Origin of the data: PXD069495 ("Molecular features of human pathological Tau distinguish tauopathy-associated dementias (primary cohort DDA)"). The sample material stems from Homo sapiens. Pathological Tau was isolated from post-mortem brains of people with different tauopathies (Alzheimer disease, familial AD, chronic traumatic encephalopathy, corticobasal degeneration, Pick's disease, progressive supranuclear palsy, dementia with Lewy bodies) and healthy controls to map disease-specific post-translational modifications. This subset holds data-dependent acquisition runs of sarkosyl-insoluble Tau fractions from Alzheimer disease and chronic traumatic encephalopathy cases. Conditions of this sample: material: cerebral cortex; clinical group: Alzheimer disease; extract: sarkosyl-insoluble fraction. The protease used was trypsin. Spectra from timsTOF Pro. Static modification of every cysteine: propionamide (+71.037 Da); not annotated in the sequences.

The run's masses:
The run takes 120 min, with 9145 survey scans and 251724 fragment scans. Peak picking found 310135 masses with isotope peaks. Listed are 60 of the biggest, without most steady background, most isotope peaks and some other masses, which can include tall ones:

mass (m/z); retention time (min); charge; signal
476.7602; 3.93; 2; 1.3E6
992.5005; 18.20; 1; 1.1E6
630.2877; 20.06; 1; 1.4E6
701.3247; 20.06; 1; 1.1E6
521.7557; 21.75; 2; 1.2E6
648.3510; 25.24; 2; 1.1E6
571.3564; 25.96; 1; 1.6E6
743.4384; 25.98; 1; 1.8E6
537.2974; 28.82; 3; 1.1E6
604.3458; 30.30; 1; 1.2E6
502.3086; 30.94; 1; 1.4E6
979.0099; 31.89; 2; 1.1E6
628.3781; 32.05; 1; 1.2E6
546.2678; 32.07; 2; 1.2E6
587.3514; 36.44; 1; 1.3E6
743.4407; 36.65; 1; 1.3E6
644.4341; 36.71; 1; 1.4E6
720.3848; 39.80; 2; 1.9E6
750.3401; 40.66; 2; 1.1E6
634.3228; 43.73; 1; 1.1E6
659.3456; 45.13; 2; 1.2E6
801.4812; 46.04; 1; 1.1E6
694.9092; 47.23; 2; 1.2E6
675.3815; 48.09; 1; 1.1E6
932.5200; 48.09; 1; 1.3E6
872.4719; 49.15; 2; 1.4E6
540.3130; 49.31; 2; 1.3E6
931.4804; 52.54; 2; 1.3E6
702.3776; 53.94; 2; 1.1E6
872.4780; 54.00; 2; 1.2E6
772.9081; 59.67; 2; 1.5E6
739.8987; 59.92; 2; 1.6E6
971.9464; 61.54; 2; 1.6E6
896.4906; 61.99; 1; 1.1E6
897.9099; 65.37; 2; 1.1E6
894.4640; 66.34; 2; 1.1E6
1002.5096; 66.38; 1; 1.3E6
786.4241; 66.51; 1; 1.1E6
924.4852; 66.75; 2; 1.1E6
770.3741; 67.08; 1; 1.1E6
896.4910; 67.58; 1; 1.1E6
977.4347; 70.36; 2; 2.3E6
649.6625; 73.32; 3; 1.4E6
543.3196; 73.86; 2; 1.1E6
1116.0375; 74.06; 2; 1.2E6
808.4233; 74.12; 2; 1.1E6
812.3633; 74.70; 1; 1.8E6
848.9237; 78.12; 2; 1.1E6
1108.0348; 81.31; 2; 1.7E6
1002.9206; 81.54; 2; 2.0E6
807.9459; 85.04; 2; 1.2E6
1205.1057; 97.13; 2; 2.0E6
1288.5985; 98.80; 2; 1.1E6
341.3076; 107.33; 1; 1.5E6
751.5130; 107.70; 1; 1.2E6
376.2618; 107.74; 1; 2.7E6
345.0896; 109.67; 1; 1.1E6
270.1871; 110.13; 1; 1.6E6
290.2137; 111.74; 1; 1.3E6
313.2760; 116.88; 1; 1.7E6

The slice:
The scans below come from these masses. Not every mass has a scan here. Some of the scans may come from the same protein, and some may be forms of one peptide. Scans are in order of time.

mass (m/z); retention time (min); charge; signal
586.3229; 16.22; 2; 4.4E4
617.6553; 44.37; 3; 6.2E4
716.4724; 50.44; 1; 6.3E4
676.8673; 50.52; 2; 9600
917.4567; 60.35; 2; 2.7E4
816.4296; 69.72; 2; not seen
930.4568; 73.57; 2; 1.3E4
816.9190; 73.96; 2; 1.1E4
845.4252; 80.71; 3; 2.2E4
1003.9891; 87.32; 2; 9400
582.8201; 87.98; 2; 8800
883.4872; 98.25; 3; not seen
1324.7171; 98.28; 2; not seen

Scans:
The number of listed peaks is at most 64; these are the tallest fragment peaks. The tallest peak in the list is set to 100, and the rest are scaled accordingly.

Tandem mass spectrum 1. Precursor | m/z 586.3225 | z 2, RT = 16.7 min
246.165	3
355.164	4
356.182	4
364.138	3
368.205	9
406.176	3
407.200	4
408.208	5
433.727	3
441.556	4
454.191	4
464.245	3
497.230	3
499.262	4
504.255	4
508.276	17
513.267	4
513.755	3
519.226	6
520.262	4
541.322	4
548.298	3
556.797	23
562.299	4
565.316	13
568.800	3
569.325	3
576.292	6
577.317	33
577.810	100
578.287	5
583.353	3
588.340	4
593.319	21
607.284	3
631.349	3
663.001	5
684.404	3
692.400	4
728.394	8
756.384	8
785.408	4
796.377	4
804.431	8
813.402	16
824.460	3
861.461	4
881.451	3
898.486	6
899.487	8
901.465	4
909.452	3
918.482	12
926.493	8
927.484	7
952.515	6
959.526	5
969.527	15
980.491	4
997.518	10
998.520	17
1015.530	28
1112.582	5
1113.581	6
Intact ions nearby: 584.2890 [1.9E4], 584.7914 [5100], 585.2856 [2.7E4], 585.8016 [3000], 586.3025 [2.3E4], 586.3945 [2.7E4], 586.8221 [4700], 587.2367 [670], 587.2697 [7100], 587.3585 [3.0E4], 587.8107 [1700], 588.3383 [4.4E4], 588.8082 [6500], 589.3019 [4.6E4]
Annotated peaks:
- 804.431: y7+
- 861.461: y8+
- 918.482: y9+
- 1015.530: y10+
- 508.276: y10++
- 368.205: b4+
- 593.319: b6+
- 756.384: b7+
- 813.402: b8+
- 407.200: b8++
- 926.493: b9+
- 997.518: b10+
- 499.262: b10++
- 562.299: y5-NH3+
- 901.465: y9-NH3+
- 998.520: y10-NH3+
- 576.292: b6-NH3+
- 796.377: b8-NH3+
- 909.452: b9-NH3+
- 980.491: b10-NH3+
- 785.408: a8+
- 969.527: a10+
- 577.317: parent-H2O++
- 577.810: parent-NH3++
Proposed peptide: RPGGPQYGIAR - 0.99
From: Protein-tyrosine kinase 2-beta (PTK2B, Q14289)

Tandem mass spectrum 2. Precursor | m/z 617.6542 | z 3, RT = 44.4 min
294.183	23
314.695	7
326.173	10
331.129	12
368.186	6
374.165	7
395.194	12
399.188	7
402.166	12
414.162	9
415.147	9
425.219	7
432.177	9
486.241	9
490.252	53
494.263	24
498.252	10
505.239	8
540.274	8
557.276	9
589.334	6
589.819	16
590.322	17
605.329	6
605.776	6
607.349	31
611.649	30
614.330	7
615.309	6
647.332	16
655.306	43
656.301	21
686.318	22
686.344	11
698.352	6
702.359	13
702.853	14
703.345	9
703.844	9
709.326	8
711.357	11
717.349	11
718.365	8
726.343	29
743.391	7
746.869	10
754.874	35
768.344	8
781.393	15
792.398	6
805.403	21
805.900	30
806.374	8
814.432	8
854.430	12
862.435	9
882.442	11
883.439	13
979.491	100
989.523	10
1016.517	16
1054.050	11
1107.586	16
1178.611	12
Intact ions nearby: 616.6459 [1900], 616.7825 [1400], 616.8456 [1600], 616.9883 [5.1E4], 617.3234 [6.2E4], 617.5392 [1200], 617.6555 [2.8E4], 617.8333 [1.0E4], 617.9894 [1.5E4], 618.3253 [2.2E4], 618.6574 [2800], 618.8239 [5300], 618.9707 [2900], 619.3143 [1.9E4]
Annotated peaks:
- 294.183: y2+
- 494.263: y4+
- 607.349: y5+
- 781.393: y6+
- 882.442: y7+
- 979.491: y8+
- 490.252: y8++
- 1107.586: y9+
- 1178.611: y10+
- 589.819: y10++
- 647.332: y11++
- 711.357: y12++
- 754.874: y13++
- 805.403: y14++
- 589.334: y5-H2O+
- 590.322: y5-NH3+
- 702.359: y12-H2O++
- 702.853: y12-NH3++
- 326.173: b3-NH3+
- 540.274: b5-H2O+
- 655.306: b6-H2O+
- 656.301: b6-NH3+
- 726.343: b7-H2O+
- 854.430: b8-H2O+
- 611.649: parent-H2O+++
- 402.166: internal SQDA
- 432.177: internal TSQD
- 486.241: internal PTCL
- 557.276: internal PTCLA
- 686.318: internal PTCLAE
- 805.900: y14++ iso1
Proposed peptide: QLTSQDAKPTCLAEFK - 0.99
From: Protein-tyrosine kinase 2-beta (PTK2B, Q14289)

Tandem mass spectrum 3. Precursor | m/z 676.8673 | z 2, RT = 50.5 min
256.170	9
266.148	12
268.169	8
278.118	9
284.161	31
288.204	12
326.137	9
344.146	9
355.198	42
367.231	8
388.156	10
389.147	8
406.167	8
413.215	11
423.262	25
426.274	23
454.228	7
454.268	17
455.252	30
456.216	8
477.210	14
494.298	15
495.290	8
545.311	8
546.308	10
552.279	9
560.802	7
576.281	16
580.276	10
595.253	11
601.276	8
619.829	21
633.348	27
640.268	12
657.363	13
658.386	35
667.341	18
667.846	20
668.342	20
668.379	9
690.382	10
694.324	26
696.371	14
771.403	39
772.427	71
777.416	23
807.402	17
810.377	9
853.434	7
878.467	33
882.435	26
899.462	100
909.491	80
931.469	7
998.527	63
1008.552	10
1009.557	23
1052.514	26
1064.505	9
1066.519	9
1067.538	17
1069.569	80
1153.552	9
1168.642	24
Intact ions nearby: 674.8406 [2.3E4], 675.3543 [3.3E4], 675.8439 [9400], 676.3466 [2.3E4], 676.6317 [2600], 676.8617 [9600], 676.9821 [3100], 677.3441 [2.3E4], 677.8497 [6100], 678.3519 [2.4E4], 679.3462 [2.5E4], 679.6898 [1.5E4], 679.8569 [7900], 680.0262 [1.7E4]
Annotated peaks:
- 423.262: y3+
- 494.298: y4+
- 657.363: y5+
- 771.403: y6+
- 899.462: y7+
- 998.527: y8+
- 1069.569: y9+
- 1168.642: y10+
- 633.348: y11++
- 284.161: b3+
- 355.198: b4+
- 454.268: b5+
- 696.371: b7+
- 882.435: y7-NH3+
- 266.148: b3-H2O+
- 426.274: a5+
- 668.379: a7+
- 413.215: internal AVQN
- 477.210: internal QNYA
- 495.290: internal PVAVQ
Proposed peptide: SPVAVQNYAYLK - 0.99
From: T-complex protein 11-like protein 1 (TCP11L1, Q9NUJ3)

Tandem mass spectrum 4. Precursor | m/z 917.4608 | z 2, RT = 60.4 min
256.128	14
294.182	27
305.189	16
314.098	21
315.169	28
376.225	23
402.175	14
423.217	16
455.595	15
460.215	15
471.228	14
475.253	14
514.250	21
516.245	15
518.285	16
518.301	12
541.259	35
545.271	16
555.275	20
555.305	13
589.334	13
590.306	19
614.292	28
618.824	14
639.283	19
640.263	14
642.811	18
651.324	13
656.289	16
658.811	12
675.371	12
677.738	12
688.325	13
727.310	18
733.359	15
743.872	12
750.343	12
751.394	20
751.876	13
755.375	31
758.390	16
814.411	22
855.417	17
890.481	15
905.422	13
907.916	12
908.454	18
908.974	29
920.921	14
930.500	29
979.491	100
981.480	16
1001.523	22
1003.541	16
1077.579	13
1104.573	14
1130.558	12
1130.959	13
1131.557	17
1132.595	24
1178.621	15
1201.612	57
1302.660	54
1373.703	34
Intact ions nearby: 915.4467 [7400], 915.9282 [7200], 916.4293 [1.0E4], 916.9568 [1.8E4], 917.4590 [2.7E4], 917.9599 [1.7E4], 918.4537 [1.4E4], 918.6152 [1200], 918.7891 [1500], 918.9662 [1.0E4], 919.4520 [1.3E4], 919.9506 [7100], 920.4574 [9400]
Compared with scan 2, the neutral mass is about 17.03 Da lighter. Shared peaks include that scan's y2+, y8+ and y10+.
Annotated peaks:
- 294.182: y2+
- 423.217: y3+
- 979.491: y8+
- 1178.621: y10+
- 541.259: b5+
- 656.289: b6+
- 855.417: b8+
- 614.292: b11++
- 589.334: y5-H2O+
- 908.454: parent-H2O++
Proposed peptide: [-17.0265]-QLTSQDAKPTCLAEFK - 0.75
From: Protein-tyrosine kinase 2-beta (PTK2B, Q14289), if the peptide is right

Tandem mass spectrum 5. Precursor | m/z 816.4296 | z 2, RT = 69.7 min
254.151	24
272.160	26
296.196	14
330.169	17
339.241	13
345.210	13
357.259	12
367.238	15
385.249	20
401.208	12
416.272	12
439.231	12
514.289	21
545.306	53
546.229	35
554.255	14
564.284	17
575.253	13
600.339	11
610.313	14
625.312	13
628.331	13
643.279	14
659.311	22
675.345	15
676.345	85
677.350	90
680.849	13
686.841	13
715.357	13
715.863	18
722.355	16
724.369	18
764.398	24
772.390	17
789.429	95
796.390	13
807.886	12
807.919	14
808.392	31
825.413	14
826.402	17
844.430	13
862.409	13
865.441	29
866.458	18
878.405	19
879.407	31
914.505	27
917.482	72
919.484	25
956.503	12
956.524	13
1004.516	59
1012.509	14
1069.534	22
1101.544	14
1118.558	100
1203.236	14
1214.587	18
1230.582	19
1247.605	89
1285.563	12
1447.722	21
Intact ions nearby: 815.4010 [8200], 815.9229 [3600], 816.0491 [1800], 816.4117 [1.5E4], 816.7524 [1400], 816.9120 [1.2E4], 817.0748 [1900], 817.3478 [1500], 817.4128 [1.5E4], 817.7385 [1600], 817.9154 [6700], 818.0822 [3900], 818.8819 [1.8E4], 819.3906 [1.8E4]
Annotated peaks:
- 545.306: y4+
- 676.345: y5+
- 789.429: y6+
- 917.482: y7+
- 1004.516: y8+
- 1118.558: y9+
- 1247.605: y10+
- 680.849: y11++
- 1447.722: y12+
- 724.369: y12++
- 272.160: b3+
- 385.249: b4+
- 514.289: b5+
- 628.331: b6+
- 715.357: b7+
- 956.503: b9+
- 659.311: y5-NH3+
- 772.390: y6-NH3+
- 1101.544: y9-NH3+
- 1230.582: y10-NH3+
- 254.151: b3-H2O+
- 367.238: b4-H2O+
- 610.313: b6-H2O+
- 825.413: b8-H2O+
- 826.402: b8-NH3+
- 1069.534: b10-H2O+
- 600.339: a6+
- 807.919: parent-NH3++
- 330.169: internal SIE
Proposed peptide: ALSIENSQLMEQLR - 0.99
From: Protein LDOC1 (LDOC1, O95751)

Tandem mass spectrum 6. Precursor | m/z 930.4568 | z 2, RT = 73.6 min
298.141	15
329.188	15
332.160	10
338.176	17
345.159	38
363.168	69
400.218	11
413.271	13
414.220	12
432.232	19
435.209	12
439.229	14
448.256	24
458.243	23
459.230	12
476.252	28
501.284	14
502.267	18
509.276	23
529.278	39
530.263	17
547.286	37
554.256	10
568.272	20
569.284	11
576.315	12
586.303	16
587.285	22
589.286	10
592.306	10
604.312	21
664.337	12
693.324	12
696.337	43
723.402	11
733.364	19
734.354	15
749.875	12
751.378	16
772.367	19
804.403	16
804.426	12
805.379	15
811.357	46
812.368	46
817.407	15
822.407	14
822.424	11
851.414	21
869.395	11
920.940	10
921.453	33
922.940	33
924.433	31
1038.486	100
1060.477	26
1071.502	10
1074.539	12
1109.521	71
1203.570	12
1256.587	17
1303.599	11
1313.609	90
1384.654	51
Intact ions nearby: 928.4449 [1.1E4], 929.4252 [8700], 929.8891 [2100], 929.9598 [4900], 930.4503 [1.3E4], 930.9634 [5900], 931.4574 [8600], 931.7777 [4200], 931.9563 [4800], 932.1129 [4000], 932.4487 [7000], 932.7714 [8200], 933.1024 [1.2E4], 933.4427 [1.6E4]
Annotated peaks:
- 439.229: y3+
- 568.272: y4+
- 696.337: y5+
- 811.357: y6+
- 924.433: y7+
- 1038.486: y8+
- 1109.521: y9+
- 1256.587: y10+
- 1313.609: y11+
- 1384.654: y12+
- 363.168: b3+
- 476.252: b4+
- 547.286: b5+
- 604.312: b6+
- 751.378: b7+
- 822.407: b8+
- 345.159: b3-H2O+
- 458.243: b4-H2O+
- 529.278: b5-H2O+
- 530.263: b5-NH3+
- 586.303: b6-H2O+
- 587.285: b6-NH3+
- 733.364: b7-H2O+
- 734.354: b7-NH3+
- 804.403: b8-H2O+
- 805.379: b8-NH3+
- 448.256: a4+
- 576.315: a6+
- 921.453: parent-H2O++
- 400.218: internal NTLA
Proposed peptide: FNTLAGFANIDQETYR - 0.99
From: Protein-tyrosine kinase 2-beta (PTK2B, Q14289)

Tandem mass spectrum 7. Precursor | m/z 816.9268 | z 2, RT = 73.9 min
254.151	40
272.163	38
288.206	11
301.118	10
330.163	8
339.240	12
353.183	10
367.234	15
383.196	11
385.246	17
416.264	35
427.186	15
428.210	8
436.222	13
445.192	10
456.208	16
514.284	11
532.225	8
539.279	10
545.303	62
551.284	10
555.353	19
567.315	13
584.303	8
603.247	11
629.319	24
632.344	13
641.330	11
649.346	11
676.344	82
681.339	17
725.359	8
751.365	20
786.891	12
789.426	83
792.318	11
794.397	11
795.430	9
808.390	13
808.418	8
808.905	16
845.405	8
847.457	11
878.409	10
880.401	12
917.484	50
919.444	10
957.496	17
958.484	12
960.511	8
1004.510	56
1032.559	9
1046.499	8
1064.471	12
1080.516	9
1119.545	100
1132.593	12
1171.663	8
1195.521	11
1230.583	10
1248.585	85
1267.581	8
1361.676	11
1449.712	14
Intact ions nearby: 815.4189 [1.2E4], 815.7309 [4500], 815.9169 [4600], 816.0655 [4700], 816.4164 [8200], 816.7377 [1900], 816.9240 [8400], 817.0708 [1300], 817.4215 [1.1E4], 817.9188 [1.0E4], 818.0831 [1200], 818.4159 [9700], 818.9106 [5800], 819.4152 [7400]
Compared with scan 5, the neutral mass is about 0.99 Da heavier. Recurring here: that scan's b3+, b4+, b5+, y4+, y5+, y6+, y7+ and y8+. Moved by the same mass, divided by the ion's charge: scan 5's b6+ to 629.319, b9+ to 957.496, y9+ to 1119.545, y10+ to 1248.585, y11++ to 681.339.
Annotated peaks:
- 288.206: y2+
- 416.264: y3+
- 545.303: y4+
- 676.344: y5+
- 789.426: y6+
- 917.484: y7+
- 1004.510: y8+
- 1119.545: y9+
- 1248.585: y10+
- 1361.676: y11+
- 681.339: y11++
- 272.163: b3+
- 385.246: b4+
- 514.284: b5+
- 629.319: b6+
- 957.496: b9+
- 1230.583: y10-H2O+
- 254.151: b3-H2O+
- 367.234: b4-H2O+
- 808.390: parent-NH3++
- 330.163: internal SIE
- 445.192: internal SIEN[+0.9840]
Proposed peptide: ALSIEN[+0.9840]SQLMEQLR - 0.99
From: Protein LDOC1 (LDOC1, O95751)

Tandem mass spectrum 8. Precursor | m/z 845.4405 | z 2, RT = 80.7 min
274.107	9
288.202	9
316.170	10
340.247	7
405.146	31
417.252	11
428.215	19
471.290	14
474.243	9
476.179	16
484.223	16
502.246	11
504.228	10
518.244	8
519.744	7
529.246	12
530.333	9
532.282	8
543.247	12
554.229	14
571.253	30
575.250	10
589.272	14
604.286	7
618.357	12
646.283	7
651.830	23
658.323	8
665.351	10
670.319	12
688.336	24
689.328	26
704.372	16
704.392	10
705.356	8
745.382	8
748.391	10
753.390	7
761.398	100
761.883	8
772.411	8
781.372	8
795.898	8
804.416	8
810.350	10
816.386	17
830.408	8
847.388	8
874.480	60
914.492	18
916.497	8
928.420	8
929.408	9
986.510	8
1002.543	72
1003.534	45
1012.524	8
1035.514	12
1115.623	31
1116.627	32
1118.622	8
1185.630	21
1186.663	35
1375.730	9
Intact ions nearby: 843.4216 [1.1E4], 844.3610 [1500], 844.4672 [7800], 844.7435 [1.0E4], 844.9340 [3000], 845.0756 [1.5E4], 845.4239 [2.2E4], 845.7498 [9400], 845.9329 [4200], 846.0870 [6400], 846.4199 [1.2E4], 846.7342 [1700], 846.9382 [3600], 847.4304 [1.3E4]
Annotated peaks:
- 288.202: y2+
- 417.252: y3+
- 530.333: y4+
- 704.372: y5+
- 761.398: y6+
- 874.480: y7+
- 1002.543: y8+
- 1115.623: y9+
- 1186.663: y10+
- 795.898: y14++
- 575.250: b6+
- 688.336: b7+
- 816.386: b8+
- 986.510: b10+
- 670.319: b7-H2O+
- 316.170: internal MAL
- 405.146: internal SEGM
- 1116.627: y9+ iso1
Proposed peptide: VSEGMALQLGCLELR - 0.99
From: Protein-tyrosine kinase 2-beta (PTK2B, Q14289)

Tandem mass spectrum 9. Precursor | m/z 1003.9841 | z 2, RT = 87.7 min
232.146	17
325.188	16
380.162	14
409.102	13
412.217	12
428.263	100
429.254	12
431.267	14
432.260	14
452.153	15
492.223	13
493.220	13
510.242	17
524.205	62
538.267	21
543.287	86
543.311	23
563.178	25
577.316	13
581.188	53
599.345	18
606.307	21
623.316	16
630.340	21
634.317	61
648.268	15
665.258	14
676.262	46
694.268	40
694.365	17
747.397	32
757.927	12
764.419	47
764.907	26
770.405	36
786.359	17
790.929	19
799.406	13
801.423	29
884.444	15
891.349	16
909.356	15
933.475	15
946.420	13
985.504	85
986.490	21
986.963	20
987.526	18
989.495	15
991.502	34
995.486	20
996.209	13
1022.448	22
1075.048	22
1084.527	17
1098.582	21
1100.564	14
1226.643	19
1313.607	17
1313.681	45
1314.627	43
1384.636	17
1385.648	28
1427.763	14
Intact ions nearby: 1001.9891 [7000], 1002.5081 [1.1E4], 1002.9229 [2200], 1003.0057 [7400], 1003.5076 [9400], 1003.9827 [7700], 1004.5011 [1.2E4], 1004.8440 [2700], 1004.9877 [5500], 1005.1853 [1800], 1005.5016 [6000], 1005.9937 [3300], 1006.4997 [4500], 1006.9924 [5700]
Against scan 6, this peptide measures about 147.05 Da heavier. Recurring here: scan 6's y11+ and y12+. Moved by the same mass: scan 6's b4+ to 623.316 (b5+ here).
Annotated peaks:
- 1313.607: y11+
- 1384.636: y12+
- 510.242: b4+
- 623.316: b5+
- 694.365: b6+
- 492.223: b4-H2O+
- 995.486: parent-NH3++
- 1385.648: y12+ iso1
Proposed peptide: FFNTLAGFANIDQETYR - 0.60
From: Protein-tyrosine kinase 2-beta (PTK2B, Q14289), if the peptide is right

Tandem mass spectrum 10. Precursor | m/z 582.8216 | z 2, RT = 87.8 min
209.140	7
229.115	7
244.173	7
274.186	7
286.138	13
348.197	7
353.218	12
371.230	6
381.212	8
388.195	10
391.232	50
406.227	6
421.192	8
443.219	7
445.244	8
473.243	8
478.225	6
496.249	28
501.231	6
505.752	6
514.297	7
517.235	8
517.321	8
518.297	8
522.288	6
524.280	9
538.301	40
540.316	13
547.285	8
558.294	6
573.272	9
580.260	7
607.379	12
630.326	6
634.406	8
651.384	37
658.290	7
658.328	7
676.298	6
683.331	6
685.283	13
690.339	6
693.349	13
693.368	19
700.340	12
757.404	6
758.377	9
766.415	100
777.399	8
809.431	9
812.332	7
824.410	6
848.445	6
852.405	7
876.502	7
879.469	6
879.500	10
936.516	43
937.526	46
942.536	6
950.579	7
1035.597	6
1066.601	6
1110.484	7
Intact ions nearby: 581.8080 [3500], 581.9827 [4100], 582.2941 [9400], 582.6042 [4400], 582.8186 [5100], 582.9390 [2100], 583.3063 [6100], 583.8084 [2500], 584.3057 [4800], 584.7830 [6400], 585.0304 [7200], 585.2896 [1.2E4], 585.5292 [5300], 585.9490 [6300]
Annotated peaks:
- 391.232: y3+
- 538.301: y4+
- 651.384: y5+
- 766.415: y6+
- 879.500: y7+
- 936.516: y8+
- 1035.597: y9+
- 518.297: y9++
- 229.115: b2+
- 286.138: b3+
- 381.212: b4-H2O+
- 937.526: y8+ iso1
Proposed peptide: EVGLDLFFPK - 0.99
From: Protein-tyrosine kinase 2-beta (PTK2B, Q14289)

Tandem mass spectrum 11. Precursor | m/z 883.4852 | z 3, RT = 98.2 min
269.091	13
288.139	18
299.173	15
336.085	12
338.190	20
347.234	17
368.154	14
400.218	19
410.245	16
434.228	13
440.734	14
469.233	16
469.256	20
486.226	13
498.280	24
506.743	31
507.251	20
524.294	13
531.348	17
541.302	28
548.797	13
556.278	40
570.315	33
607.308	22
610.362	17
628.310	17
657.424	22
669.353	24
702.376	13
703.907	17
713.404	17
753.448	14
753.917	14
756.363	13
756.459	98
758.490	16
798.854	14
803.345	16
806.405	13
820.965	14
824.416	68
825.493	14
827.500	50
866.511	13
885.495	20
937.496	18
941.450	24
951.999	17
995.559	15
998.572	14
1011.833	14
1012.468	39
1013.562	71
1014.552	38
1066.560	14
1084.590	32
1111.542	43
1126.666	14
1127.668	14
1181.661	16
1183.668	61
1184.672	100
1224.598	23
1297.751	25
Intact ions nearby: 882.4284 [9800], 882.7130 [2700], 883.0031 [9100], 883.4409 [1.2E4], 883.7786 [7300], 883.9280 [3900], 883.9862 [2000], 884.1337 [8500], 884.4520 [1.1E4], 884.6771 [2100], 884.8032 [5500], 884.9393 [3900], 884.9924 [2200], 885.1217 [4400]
Annotated peaks:
- 347.234: y3+
- 531.348: y5+
- 756.459: y7+
- 827.500: y8+
- 1013.562: y10+
- 1126.666: y11+
- 1183.668: y12+
- 288.139: b2+
- 498.280: b4+
- 756.363: b6+
- 941.450: b8+
- 1012.468: b9+
- 1111.542: b10+
- 866.511: y9-H2O+
- 995.559: y10-H2O+
- 703.907: y14-H2O++
- 299.173: internal QAV
- 400.218: internal QALS
- 469.233: internal PLEE
- 1127.668: y11+ iso1
Proposed peptide: CLPLEEGQAVLQLGIEGAPQALSIK - 0.99
From: Protein-tyrosine kinase 2-beta (PTK2B, Q14289)

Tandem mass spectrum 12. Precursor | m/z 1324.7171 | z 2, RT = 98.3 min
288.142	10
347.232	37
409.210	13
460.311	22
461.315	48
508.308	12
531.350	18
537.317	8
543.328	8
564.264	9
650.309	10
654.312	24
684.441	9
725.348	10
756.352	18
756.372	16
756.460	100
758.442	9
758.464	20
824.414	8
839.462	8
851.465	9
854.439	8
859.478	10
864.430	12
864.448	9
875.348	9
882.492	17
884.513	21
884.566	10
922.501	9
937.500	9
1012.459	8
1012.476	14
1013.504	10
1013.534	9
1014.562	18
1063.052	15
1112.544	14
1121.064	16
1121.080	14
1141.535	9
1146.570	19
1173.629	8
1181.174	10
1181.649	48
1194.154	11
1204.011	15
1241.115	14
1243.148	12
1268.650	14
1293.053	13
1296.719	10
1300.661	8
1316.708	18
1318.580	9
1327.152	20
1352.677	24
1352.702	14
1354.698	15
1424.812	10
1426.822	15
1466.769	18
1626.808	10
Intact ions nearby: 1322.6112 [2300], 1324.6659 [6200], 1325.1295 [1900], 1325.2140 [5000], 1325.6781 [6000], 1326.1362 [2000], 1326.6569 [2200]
Same neutral mass as scan 11, at another charge and at about the same time. Shared peaks include scan 11's b2+, b6+, b9+, y3+, y5+ and y7+.
Annotated peaks:
- 347.232: y3+
- 460.311: y4+
- 531.350: y5+
- 756.460: y7+
- 884.513: y9+
- 1424.812: y14+
- 1181.174: y23++
- 288.142: b2+
- 756.352: b6+
- 1012.476: b9+
- 1352.677: b12+
- 654.312: internal PLEEGQ
Proposed peptide: CLPLEEGQAVLQLGIEGAPQALSIK - 0.90
From: Protein-tyrosine kinase 2-beta (PTK2B, Q14289)

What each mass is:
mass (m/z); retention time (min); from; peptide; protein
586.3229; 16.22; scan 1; RPGGPQYGIAR; PTK2B
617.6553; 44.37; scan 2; QLTSQDAKPTCLAEFK; PTK2B
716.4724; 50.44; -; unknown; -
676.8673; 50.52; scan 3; SPVAVQNYAYLK; TCP11L1
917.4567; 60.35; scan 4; [-17.0265]-QLTSQDAKPTCLAEFK (uncertain); PTK2B, if the peptide is right
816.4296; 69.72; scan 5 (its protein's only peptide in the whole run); ALSIENSQLMEQLR; LDOC1 (rests on one peptide)
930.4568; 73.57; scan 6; FNTLAGFANIDQETYR; PTK2B
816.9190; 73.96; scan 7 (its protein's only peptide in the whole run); ALSIEN[+0.9840]SQLMEQLR; LDOC1 (rests on one peptide)
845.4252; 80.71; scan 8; VSEGMALQLGCLELR; PTK2B
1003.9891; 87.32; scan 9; FFNTLAGFANIDQETYR (uncertain); PTK2B, if the peptide is right
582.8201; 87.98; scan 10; EVGLDLFFPK; PTK2B
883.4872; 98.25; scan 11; CLPLEEGQAVLQLGIEGAPQALSIK; PTK2B
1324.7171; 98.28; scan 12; CLPLEEGQAVLQLGIEGAPQALSIK; PTK2B

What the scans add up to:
- Scans 1, 2, 6, 8, 10, 11 and 12: 6 peptides of Protein-tyrosine kinase 2-beta (PTK2B, Q14289). These scans cover residues 170-184, 207-216, 251-266, 288-303, 310-334 and 412-422 of its 1009 residues. Scans 4 and 9 may belong here too.